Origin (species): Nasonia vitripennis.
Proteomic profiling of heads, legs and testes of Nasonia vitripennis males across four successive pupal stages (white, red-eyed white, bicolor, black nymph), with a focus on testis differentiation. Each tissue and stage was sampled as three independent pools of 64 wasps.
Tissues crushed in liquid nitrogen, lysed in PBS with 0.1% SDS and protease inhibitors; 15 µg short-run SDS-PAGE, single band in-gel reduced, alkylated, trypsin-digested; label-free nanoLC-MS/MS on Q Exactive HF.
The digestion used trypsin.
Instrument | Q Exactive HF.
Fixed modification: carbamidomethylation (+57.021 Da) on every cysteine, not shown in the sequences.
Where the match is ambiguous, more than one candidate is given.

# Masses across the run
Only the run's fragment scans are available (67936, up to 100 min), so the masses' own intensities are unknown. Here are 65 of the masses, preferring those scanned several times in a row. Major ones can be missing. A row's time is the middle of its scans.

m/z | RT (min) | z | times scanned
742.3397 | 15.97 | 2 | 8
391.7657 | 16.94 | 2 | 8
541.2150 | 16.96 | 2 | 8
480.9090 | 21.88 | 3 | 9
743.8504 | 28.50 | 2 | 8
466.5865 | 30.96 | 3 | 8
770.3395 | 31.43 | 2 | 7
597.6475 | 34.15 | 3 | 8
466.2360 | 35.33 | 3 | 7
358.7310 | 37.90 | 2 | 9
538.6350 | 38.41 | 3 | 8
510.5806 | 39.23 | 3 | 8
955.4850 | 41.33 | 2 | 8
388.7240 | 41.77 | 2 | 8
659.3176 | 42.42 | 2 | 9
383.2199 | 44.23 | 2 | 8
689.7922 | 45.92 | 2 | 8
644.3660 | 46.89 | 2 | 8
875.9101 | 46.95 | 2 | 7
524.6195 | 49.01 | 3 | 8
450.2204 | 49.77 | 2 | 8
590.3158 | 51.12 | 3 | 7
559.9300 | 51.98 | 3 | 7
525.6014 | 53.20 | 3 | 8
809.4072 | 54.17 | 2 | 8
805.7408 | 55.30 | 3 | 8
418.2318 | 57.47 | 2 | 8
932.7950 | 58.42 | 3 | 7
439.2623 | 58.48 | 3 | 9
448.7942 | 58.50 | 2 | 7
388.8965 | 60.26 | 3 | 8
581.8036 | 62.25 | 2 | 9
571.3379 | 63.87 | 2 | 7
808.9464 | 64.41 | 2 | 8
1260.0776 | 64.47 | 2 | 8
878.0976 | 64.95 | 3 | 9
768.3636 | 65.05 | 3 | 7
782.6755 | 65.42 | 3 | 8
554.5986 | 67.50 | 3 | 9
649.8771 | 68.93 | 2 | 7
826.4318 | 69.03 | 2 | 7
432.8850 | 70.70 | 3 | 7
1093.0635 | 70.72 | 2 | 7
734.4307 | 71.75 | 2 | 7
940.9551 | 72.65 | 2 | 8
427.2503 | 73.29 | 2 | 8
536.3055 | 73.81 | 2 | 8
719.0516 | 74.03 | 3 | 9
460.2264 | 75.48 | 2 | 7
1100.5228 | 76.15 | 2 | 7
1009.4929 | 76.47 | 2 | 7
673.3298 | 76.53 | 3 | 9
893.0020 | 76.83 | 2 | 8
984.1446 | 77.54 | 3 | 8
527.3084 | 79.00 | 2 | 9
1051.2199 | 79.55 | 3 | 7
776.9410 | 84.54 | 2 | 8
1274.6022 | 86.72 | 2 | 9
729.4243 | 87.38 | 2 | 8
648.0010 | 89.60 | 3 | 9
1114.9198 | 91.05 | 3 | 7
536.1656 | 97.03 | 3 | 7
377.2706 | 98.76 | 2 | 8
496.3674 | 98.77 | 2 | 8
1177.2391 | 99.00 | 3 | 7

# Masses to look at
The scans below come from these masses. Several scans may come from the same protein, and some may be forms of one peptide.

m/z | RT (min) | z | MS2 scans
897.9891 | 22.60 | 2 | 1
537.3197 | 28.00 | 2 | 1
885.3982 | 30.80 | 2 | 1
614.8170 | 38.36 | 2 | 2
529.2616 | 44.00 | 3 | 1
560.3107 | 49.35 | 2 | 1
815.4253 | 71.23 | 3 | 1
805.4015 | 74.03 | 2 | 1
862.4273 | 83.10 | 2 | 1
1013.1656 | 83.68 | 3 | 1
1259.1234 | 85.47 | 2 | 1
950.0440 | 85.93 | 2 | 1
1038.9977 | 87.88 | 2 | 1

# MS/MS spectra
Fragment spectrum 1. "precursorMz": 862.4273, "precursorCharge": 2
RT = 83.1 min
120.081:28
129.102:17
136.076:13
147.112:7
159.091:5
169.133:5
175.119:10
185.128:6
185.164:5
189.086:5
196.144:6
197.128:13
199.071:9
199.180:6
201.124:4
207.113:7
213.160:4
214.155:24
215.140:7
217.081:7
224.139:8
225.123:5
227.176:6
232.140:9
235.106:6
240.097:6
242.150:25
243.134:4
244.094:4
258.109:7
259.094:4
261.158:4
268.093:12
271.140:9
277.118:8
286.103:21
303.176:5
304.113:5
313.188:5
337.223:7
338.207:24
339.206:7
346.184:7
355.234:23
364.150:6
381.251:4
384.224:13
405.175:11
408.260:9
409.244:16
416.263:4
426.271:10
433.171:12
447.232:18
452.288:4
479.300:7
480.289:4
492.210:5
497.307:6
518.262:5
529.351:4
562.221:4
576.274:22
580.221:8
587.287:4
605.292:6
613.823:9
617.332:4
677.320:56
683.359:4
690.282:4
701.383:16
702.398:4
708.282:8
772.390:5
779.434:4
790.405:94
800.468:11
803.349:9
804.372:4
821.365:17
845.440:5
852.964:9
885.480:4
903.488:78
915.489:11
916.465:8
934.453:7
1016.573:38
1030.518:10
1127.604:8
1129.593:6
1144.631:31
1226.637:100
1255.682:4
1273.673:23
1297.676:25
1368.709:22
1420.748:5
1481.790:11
Possible peptides:
  DTSFEQLILTETNGR (prob. 99%)
Source protein: Fatty acid synthase (100121447, A0A7M7GC03)
What each peak is:
immonium F: 120.081
y_1: 175.119
a_2: 189.086
int LT-H2O: 197.128
b_2-H2O: 199.071
int LI-CO: 199.180
int SF-CO: 207.113
int LT: 215.140
b_2: 217.081
int LI: 227.176
y_2: 232.140
int SF: 235.106
int EQ-H2O: 240.097
int EQ: 258.109
int FE: 277.118
b_3-H2O: 286.103
b_3: 304.113
y_3: 346.184
int SFE: 364.150
int FEQ: 405.175
b_4-H2O: 433.171
y_4: 447.232
int SFEQ: 492.210
int FEQL: 518.262
y_5: 576.274
b_5: 580.221
y_6: 677.320
b_6: 708.282
y_7-H2O: 772.390
y_7: 790.405
b_7-H2O: 803.349
b_7: 821.365
y_8-H2O: 885.480
y_8: 903.488
b_8: 934.453
y_9: 1016.573
y_10-NH3: 1127.604
y_10: 1144.631
y_11: 1273.673
y_12: 1420.748
Probably co-isolated: QLLAAPVDDAAEILAGR, 2+, precursor 861.98. Ions: b_2 242.150, y_3 303.176, b_3 355.234, y_4 416.263, b_4 426.271, b_5 497.307, y_9 915.489, y_10 1030.518, y_12 1226.637, y_13 1297.676, y_14 1368.709, y_15 1481.790

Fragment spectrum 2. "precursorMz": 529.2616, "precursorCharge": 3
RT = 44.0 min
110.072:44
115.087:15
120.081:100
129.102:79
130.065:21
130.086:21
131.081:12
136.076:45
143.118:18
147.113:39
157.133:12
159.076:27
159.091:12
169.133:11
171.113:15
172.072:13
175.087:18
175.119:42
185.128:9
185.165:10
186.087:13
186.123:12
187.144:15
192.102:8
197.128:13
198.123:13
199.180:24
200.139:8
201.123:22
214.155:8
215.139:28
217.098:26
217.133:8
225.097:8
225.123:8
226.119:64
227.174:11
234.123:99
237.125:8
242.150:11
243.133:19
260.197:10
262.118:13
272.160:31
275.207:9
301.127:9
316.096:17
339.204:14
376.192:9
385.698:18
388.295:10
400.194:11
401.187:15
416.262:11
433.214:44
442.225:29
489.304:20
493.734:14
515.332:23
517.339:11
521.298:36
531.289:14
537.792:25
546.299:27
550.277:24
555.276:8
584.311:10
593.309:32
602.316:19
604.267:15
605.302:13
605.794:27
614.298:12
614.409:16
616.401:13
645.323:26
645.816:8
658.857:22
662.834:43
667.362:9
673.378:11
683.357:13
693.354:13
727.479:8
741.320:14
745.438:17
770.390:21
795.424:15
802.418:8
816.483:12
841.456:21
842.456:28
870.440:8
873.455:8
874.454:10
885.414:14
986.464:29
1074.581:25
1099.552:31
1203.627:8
Possible peptides:
  NFPQLTDSHIGNSR (prob. 99%)
Source protein: Fatty acid synthase (100121447, A0A7M7GC03)
What each peak is:
immonium H: 110.072
immonium F: 120.081
y_1: 175.119
a_2: 234.123
b_2: 262.118
int PQL: 339.204
y_3: 376.192
y_7^2: 385.698
y_4: 433.214
y_12^3: 442.225
y_9^2: 493.734
y_5: 546.299
y_10^2: 550.277
int PQLTD: 555.276
y_11-H2O^2: 605.302
b_11^2: 605.794
y_12^2: 662.834
y_6: 683.357
y_7: 770.390
y_8: 885.414
y_9: 986.464
y_10: 1099.552
Probably co-isolated: TGLLEGGGSAEVELKK, 3+, precursor 529.96. Ions: y_1 147.113, b_2 159.076, b_3 272.160, y_2 275.207, y_5 616.401, y_7 816.483, y_11 1074.581

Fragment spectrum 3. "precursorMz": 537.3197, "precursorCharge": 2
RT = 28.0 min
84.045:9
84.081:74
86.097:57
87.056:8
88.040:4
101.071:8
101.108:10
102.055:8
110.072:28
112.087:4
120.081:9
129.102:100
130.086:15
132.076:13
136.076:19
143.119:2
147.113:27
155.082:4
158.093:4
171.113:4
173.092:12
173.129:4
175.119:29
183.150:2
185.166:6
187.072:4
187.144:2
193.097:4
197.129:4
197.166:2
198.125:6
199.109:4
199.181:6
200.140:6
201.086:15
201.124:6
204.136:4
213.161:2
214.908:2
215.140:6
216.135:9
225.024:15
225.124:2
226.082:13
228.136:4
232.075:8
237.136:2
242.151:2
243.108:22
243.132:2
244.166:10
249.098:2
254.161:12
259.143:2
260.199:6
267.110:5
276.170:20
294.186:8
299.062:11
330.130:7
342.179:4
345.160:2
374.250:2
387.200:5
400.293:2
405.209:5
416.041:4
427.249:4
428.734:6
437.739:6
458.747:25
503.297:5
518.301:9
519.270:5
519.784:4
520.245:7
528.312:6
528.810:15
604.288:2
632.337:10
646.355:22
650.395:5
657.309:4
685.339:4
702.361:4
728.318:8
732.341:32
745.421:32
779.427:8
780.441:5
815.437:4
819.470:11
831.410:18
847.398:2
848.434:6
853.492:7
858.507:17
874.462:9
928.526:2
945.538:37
Possible peptides:
  KSLVQLETR (prob. 99%)
Source protein: Fatty acid synthase (100121447, A0A7M7GC03)
What each peak is:
immonium E-H2O: 84.045
immonium K-NH3: 84.081
immonium L/I: 86.097
immonium Q: 101.071
a_1: 101.108
immonium E: 102.055
immonium R-NH3: 112.087
y_1-NH3: 158.093
y_1: 175.119
b_2-H2O: 198.125
b_2-NH3: 199.109
b_2: 216.135
y_2-NH3: 259.143
y_2: 276.170
y_3-H2O: 387.200
y_3: 405.209
y_4: 518.301
p-H2O^2: 528.312
p-NH3^2: 528.810
y_5: 646.355
y_6: 745.421
y_7: 858.507
y_8: 945.538

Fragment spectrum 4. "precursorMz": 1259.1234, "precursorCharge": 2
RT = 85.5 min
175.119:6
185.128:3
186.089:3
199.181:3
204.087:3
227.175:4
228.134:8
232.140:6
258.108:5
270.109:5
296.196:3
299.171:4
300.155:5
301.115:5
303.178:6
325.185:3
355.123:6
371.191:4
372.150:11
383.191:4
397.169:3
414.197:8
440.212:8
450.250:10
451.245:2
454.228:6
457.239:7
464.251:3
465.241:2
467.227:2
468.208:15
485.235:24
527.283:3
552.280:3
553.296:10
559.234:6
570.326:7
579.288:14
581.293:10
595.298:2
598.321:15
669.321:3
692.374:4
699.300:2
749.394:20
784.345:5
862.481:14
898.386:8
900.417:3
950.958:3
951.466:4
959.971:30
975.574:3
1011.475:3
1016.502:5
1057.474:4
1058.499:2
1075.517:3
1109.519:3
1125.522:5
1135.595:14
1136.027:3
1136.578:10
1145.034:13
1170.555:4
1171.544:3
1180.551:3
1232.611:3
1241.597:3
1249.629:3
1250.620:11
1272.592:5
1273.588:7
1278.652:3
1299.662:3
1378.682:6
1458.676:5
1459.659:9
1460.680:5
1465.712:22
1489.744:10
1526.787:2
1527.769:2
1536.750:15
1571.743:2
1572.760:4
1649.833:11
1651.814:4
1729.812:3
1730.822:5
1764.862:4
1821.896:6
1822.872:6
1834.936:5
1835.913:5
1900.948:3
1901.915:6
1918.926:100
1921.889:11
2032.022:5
Possible peptides:
  LNADALPGDLASQDCILGLEFAGR as its M+1 isotope (prob. 99%)
Source protein: Fatty acid synthase (100121447, A0A7M7GC03)
What each peak is:
y_1: 175.119
int AL: 185.128
int NA: 186.089
int IL-CO: 199.181
int IL: 227.175
b_2: 228.134
y_2: 232.140
int ADA: 258.108
int PGD: 270.109
b_3: 299.171
int DAL: 300.155
int NAD: 301.115
y_3: 303.178
int ADAL: 371.191
int NADA: 372.150
int LPGD: 383.191
b_4-NH3: 397.169
b_4: 414.197
y_4: 450.250
int PGDLA: 454.228
a_5: 457.239
b_5-H2O: 467.227
b_5-NH3: 468.208
b_5: 485.235
a_6: 570.326
y_5: 579.288
b_6-NH3: 581.293
b_6: 598.321
y_6: 692.374
y_7: 749.394
y_8: 862.481
y_18-H2O^2: 950.958
y_18-NH3^2: 951.466
y_18^2: 959.971
y_10: 1135.595
y_11-H2O: 1232.611
p-H2O^2: 1249.629
y_11: 1250.620
y_12: 1378.682
y_13: 1465.712
y_14: 1536.750
y_15: 1649.833
y_16: 1764.862
y_17: 1821.896
y_18-NH3: 1901.915
y_18: 1918.926
y_19: 2032.022

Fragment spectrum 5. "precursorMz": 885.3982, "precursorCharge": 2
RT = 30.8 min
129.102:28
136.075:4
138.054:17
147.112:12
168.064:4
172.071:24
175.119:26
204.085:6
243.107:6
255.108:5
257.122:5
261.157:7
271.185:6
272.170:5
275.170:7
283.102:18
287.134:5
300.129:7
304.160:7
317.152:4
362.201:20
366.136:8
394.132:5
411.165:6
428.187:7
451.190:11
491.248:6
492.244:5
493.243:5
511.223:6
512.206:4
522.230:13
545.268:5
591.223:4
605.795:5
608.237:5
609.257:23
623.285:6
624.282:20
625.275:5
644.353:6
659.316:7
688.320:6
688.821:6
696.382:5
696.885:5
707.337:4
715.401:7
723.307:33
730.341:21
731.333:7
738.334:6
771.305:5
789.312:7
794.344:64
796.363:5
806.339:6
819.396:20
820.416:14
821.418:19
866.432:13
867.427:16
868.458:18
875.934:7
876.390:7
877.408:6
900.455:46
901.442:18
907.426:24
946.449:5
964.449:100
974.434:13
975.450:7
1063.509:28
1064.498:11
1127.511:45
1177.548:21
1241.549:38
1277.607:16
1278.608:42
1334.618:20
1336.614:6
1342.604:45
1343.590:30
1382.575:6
Possible peptides:
  GNAGQTNYGLANSAM(ox)ER (prob. 99%)
Source protein: Fatty acid synthase (100121447, A0A7M7GC03)
What each peak is:
immonium Y: 136.075
b_2: 172.071
y_1: 175.119
b_3: 243.107
int AGQ: 257.122
b_4-NH3: 283.102
y_2-NH3: 287.134
b_4: 300.129
y_2: 304.160
b_5-NH3: 411.165
b_5: 428.187
y_3: 451.190
b_6-H2O: 511.223
b_6-NH3: 512.206
y_4: 522.230
y_5-CH4SO: 545.268
y_6: 723.307
y_7-CH4SO: 730.341
b_8-NH3: 789.312
y_7: 794.344
b_8: 806.339
p-H2O^2: 876.390
y_9-CH4SO: 900.455
y_8: 907.426
y_9: 964.449
y_10-CH4SO: 1063.509
y_10: 1127.511
y_11-CH4SO: 1177.548
y_11: 1241.549
y_12-CH4SO: 1278.608
y_12: 1342.604

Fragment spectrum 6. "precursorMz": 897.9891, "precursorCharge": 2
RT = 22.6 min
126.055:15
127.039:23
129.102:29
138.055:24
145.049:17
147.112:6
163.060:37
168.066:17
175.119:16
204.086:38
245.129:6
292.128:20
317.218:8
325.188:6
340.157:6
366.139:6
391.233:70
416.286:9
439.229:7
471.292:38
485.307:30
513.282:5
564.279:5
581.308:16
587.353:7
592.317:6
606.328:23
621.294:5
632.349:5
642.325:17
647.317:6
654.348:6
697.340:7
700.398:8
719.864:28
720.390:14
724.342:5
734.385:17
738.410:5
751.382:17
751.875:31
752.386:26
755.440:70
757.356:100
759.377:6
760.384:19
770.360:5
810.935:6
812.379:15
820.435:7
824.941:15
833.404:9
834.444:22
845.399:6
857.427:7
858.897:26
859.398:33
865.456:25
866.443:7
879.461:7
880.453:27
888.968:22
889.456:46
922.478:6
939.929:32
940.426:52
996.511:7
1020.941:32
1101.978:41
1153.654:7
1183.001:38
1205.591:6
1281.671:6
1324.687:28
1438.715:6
Possible peptides:
  IRNEEPEKVTQPNLK (prob. 90%)
Source protein: Fatty acid synthase (100121447, A0A7M7GC03)
What each peak is:
y_1-H2O: 129.102
y_1: 147.112
y_7-H2O^2: 391.233
y_4: 471.292
b_4: 513.282
b_5: 642.325
y_6: 700.398
b_13-H2O^2: 759.377
b_14^2: 824.941
p-H2O^2: 888.968
b_8: 996.511
y_10: 1153.654
b_11: 1324.687

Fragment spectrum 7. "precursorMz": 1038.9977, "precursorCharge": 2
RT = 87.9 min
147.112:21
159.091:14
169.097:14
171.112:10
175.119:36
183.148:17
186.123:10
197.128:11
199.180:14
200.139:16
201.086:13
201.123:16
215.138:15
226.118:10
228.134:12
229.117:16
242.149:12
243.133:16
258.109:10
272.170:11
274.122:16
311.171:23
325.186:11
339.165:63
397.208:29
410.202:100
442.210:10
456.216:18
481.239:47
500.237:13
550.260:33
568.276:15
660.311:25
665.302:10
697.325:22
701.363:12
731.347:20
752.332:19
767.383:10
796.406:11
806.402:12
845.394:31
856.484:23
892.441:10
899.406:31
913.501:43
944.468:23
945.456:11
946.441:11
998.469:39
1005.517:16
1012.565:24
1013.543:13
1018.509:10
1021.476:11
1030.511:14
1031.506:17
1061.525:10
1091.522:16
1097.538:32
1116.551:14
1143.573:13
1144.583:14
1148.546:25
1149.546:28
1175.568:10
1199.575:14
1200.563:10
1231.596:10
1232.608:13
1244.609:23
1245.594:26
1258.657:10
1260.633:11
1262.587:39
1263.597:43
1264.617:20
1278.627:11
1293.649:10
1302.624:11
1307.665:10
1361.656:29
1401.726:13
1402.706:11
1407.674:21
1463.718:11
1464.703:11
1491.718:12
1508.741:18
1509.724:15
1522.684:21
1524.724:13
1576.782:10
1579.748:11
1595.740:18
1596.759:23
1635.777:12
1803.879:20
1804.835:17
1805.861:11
Possible peptides:
  LCPALDYFVVFSSVSCGR (prob. 99%)
Source protein: Fatty acid synthase (100121447, A0A7M7GC03)
What each peak is:
y_1: 175.119
b_2: 274.122
b_4: 442.210
y_6: 665.302
y_7: 752.332
y_15-NH3^2: 845.394
y_8: 899.406
y_9: 998.469
y_10: 1097.538
y_11: 1244.609
y_12: 1407.674
y_13: 1522.684
y_14: 1635.777
y_16: 1803.879

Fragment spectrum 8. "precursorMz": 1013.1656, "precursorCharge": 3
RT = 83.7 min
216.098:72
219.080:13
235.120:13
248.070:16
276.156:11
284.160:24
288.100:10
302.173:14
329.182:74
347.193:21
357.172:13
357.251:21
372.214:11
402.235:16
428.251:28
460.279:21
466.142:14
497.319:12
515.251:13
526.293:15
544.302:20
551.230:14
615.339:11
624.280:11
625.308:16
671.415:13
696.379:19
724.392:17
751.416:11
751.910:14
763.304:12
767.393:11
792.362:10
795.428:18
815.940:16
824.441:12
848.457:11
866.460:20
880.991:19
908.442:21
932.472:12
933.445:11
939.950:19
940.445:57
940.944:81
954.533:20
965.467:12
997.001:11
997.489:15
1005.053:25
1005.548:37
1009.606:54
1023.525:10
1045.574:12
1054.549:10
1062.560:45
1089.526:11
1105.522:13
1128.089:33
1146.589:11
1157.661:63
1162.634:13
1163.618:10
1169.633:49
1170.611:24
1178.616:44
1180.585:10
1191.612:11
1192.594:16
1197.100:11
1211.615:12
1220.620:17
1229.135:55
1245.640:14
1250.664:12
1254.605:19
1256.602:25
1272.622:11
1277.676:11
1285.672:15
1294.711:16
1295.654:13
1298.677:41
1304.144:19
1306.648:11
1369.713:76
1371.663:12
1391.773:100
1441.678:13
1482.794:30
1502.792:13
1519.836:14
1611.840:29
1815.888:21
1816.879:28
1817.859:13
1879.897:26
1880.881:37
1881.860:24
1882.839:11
Possible peptides:
  MSSCLTTMDTFLQQPHPVLASMVLAEK as its M+2 isotope (prob. 99%)
Source protein: Fatty acid synthase (100121447, A0A7M7GC03)
What each peak is:
b_2: 219.080
y_2: 276.156
b_3-H2O: 288.100
y_3-H2O: 329.182
y_3: 347.193
y_4: 460.279
b_4: 466.142
y_13^2: 696.379
y_14-H2O^2: 751.416
y_14-NH3^2: 751.910
b_7-H2O: 763.304
y_15-NH3^2: 815.940
y_15^2: 824.441
y_8: 848.457
y_16^2: 880.991
y_17^2: 954.533
y_18^2: 1005.053
y_18^2 M+1: 1005.548
y_19^2: 1062.560
y_20^2: 1128.089
y_11: 1157.661
y_21^2: 1178.616
y_22-NH3^2: 1220.620
y_22^2: 1229.135
y_12-NH3: 1277.676
y_23^2: 1285.672
y_12: 1294.711
b_25-H2O^2: 1371.663
y_13: 1391.773
y_14-NH3: 1502.792
y_14: 1519.836

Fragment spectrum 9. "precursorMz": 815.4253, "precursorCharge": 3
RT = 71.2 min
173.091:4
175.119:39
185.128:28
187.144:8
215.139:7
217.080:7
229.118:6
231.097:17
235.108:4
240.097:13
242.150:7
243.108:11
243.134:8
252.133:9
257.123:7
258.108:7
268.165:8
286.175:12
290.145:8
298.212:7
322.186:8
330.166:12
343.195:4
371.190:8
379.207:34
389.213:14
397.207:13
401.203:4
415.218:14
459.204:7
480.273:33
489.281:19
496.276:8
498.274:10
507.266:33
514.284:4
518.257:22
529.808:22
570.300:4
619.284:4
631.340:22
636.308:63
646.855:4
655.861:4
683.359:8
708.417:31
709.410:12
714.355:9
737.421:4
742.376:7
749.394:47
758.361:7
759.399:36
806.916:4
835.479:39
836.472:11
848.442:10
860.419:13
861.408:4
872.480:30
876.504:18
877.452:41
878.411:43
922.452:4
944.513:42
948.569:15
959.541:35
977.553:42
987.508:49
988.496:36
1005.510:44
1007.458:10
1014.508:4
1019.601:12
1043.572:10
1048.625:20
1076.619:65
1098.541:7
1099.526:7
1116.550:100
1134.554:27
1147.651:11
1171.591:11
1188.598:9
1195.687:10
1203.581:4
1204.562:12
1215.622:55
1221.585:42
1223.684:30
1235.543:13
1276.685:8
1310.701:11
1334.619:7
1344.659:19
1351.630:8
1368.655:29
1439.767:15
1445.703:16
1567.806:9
Possible peptides:
  NGAVRPLPATVFSEQQIEQGFR (prob. 99%)
Source protein: Fatty acid synthase (100121447, A0A7M7GC03)
What each peak is:
int AT: 173.091
y_1: 175.119
int IE-CO: 215.139
int SE: 217.080
int FS: 235.108
int EQ-H2O: 240.097
int QI: 242.150
b_3: 243.108
int IE: 243.134
int QQ: 257.123
int EQ: 258.108
y_2: 322.186
int QIE: 371.190
y_3: 379.207
b_5-H2O: 480.273
b_10^2: 489.281
b_5: 498.274
y_4: 507.266
b_11-H2O^2: 529.808
y_5-NH3: 619.284
y_5: 636.308
b_13-H2O^2: 646.855
b_13^2: 655.861
b_7: 708.417
y_6: 749.394
b_16^2: 848.442
y_7-NH3: 860.419
b_9: 876.504
y_7: 877.452
b_10-H2O: 959.541
b_10: 977.553
y_8-H2O: 987.508
y_8-NH3: 988.496
y_8: 1005.510
a_11: 1048.625
b_11: 1076.619
y_9-H2O: 1116.550
y_9: 1134.554
a_12: 1195.687
y_10-H2O: 1203.581
y_10-NH3: 1204.562
y_10: 1221.585
b_12: 1223.684
b_13: 1310.701
y_11-NH3: 1351.630
y_11: 1368.655
b_14: 1439.767
b_15: 1567.806
Probably co-isolated: LATEVEDLQLEVDR, 2+, precursor 815.42. Ions: b_2 185.128, b_3 286.175, y_2 290.145, y_3 389.213, b_4 415.218, b_5 514.284, y_4 518.257, y_5 631.340, y_6 759.399, y_7 872.480, y_10 1215.622, y_11 1344.659, y_12 1445.703

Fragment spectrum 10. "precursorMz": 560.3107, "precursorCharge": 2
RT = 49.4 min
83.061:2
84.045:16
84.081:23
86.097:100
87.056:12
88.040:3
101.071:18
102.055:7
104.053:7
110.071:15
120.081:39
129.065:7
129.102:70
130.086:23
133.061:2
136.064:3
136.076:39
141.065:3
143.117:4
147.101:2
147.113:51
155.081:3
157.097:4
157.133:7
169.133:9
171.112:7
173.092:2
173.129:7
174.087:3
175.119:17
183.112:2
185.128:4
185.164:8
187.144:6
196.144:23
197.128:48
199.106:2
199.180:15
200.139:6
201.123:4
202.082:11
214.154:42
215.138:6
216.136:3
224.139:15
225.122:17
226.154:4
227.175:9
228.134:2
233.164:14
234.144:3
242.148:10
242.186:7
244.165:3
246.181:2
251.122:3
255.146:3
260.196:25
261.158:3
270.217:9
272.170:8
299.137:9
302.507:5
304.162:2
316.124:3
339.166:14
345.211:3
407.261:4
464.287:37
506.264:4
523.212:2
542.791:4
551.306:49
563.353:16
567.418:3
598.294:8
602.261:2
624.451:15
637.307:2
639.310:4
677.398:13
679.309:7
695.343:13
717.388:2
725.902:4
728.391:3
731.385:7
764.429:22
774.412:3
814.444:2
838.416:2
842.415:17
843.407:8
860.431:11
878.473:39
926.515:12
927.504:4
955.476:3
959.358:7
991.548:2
Possible peptides:
  QLNSNVGFLK (prob. 99%)
Source protein: Fatty acid synthase (100121447, A0A7M7GC03)
What each peak is:
immonium Q-NH3: 84.045
immonium K-NH3: 84.081
immonium L/I: 86.097
immonium N: 87.056
a_1: 101.071
immonium F: 120.081
y_1-H2O: 129.102
y_1-NH3: 130.086
y_1: 147.113
int VG: 157.097
int NS-CO: 174.087
int LN-CO: 200.139
int NS: 202.082
a_2: 214.154
b_2-H2O: 224.139
b_2-NH3: 225.122
int LN: 228.134
int FL-CO: 233.164
b_2: 242.148
y_2-H2O: 242.186
y_2: 260.196
int FL: 261.158
int NSN: 316.124
b_3-NH3: 339.166
y_3: 407.261
y_4: 464.287
p-H2O^2: 551.306
y_5: 563.353
b_6-NH3: 639.310
y_6: 677.398
b_7-H2O: 695.343
y_7: 764.429
b_8-H2O: 842.415
b_8-NH3: 843.407
b_8: 860.431
y_8: 878.473
y_9: 991.548

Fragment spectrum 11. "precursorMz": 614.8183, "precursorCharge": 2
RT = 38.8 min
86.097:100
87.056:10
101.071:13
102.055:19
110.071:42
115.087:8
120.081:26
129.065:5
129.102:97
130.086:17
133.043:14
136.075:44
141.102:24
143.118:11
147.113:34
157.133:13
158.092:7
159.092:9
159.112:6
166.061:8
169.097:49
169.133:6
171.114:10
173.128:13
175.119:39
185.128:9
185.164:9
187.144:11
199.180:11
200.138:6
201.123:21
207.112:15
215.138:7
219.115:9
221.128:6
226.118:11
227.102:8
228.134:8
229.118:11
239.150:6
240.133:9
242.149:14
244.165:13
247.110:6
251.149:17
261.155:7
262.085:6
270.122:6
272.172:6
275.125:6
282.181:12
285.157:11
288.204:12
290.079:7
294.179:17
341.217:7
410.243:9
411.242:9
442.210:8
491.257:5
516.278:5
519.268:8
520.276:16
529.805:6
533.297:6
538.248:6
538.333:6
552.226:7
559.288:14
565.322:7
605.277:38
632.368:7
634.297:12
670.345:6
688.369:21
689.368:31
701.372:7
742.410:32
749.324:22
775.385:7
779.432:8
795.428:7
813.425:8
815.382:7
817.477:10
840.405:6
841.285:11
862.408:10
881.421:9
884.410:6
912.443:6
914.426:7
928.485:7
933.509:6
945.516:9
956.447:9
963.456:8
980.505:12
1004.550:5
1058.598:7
Possible peptides: unidentified
Several fragments fit a peptide of similar m/z: QGKYEAAETLDDCAIR, 3+, precursor 613.96. Ions: y_1 175.119, y_2 288.204, y_4 519.268, y_5 634.297, y_6 749.324, y_7 862.408, y_8 963.456

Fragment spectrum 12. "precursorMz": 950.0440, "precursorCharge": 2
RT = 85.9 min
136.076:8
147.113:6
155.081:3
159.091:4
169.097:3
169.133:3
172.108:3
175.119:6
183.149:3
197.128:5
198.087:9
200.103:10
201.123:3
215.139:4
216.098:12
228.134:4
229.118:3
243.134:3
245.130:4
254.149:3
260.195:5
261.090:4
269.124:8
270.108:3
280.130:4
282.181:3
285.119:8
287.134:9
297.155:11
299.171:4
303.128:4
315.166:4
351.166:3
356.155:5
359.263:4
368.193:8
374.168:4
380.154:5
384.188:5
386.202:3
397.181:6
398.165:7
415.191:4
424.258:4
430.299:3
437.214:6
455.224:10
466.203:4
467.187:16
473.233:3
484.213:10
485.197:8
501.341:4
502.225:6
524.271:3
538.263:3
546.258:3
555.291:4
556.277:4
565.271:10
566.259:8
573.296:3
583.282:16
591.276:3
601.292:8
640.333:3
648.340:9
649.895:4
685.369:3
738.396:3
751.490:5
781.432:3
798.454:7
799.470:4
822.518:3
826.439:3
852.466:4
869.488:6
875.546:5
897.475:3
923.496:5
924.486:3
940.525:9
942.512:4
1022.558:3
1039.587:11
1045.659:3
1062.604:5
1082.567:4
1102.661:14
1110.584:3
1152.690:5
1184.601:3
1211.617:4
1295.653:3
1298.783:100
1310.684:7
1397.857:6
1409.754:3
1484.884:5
Possible peptides:
  QASQSVPVGGIFNLAAVLK (prob. 90%)
Source protein: Fatty acid synthase (100121447, A0A7M7GC03)
What each peak is:
y_1: 147.113
int VP-CO: 169.133
a_2: 172.108
int VP: 197.128
int SQ-H2O: 198.087
b_2: 200.103
int SQ: 216.098
int NL: 228.134
int PVG: 254.149
y_2: 260.195
b_3-H2O: 269.124
b_3-NH3: 270.108
int SQS-H2O: 285.119
b_3: 287.134
int QSV-H2O: 297.155
int NLA: 299.171
int SQS: 303.128
int QSV: 315.166
y_3: 359.263
int ASQS: 374.168
b_4-H2O: 397.181
b_4-NH3: 398.165
b_4: 415.191
int PVGGI: 424.258
y_4: 430.299
b_5-H2O: 484.213
b_5-NH3: 485.197
y_5: 501.341
b_5: 502.225
a_6: 573.296
b_6-H2O: 583.282
b_6: 601.292
y_13^2: 649.895
y_16-NH3^2: 798.454
y_8: 875.546
y_11: 1102.661
y_13: 1298.783
y_14: 1397.857
y_15: 1484.884

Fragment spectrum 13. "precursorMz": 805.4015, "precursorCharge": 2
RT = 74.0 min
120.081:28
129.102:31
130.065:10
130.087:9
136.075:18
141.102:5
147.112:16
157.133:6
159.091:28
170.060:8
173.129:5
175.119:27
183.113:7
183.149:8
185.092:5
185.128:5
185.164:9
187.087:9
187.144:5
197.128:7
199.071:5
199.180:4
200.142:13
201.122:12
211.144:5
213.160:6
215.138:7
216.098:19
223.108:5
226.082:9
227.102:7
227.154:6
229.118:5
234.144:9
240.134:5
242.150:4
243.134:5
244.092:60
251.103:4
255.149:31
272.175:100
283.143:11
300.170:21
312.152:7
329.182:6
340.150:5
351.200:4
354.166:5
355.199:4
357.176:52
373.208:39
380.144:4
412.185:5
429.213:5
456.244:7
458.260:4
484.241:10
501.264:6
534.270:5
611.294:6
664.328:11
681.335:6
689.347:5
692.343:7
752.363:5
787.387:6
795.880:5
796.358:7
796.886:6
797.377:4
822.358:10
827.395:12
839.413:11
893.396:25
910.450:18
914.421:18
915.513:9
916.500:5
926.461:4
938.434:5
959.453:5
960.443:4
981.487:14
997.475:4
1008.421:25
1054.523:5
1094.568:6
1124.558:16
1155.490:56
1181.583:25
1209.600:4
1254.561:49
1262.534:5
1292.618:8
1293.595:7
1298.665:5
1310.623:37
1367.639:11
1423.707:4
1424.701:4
Possible peptides:
  WIEGPLSYYQPEK (prob. 99%)
Source protein: Fatty acid synthase (100121447, A0A7M7GC03)
What each peak is:
y_1-H2O: 129.102
y_1-NH3: 130.087
immonium Y: 136.075
y_1: 147.112
immonium W: 159.091
a_2: 272.175
b_2: 300.170
y_3-H2O: 355.199
y_3: 373.208
b_3: 429.213
y_4-NH3: 484.241
y_4: 501.264
y_5: 664.328
int PLSYYQ: 752.363
p-NH3^2: 796.886
y_6: 827.395
y_7: 914.421
y_9: 1124.558
y_10: 1181.583
y_11-H2O: 1292.618
y_11-NH3: 1293.595
y_11: 1310.623
y_12: 1423.707
y_12 M+1: 1424.701
Probably co-isolated: NEIVFDACQMIDR, 2+, precursor 805.87. Ions: y_1 175.119, b_2 244.092, b_3 357.176, b_4 456.244, y_4 534.270, y_6 822.358, y_7 893.396, y_8 1008.421, y_9 1155.490, y_10 1254.561, y_11 1367.639

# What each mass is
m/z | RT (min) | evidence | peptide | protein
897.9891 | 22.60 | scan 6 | IRNEEPEKVTQPNLK | Fatty acid synthase (A0A7M7GC03)
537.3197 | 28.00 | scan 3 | KSLVQLETR | Fatty acid synthase (A0A7M7GC03)
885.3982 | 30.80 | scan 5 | GNAGQTNYGLANSAM(ox)ER | Fatty acid synthase (A0A7M7GC03)
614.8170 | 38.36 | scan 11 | unlabelled | -
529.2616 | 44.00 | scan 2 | NFPQLTDSHIGNSR | Fatty acid synthase (A0A7M7GC03)
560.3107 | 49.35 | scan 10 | QLNSNVGFLK | Fatty acid synthase (A0A7M7GC03)
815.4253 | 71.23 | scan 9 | NGAVRPLPATVFSEQQIEQGFR | Fatty acid synthase (A0A7M7GC03)
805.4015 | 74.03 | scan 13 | WIEGPLSYYQPEK | Fatty acid synthase (A0A7M7GC03)
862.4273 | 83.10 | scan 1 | DTSFEQLILTETNGR | Fatty acid synthase (A0A7M7GC03)
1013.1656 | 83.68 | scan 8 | MSSCLTTMDTFLQQPHPVLASMVLAEK as its M+2 isotope | Fatty acid synthase (A0A7M7GC03)
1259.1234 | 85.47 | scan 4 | LNADALPGDLASQDCILGLEFAGR as its M+1 isotope | Fatty acid synthase (A0A7M7GC03)
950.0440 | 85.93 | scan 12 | QASQSVPVGGIFNLAAVLK | Fatty acid synthase (A0A7M7GC03)
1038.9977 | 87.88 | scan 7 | LCPALDYFVVFSSVSCGR | Fatty acid synthase (A0A7M7GC03)

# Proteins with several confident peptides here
- Scans 1, 2, 3, 4, 5, 6, 7, 8, 9, 10, 12 and 13: 12 peptides of Fatty acid synthase (100121447, A0A7M7GC03). These scans cover residues 1449-1461, 1487-1510, 1615-1643, 1724-1745, 1760-1774, 1861-1879, 1912-1946, 1991-2017, 2133-2141 and 2277-2286 of its 2398 residues.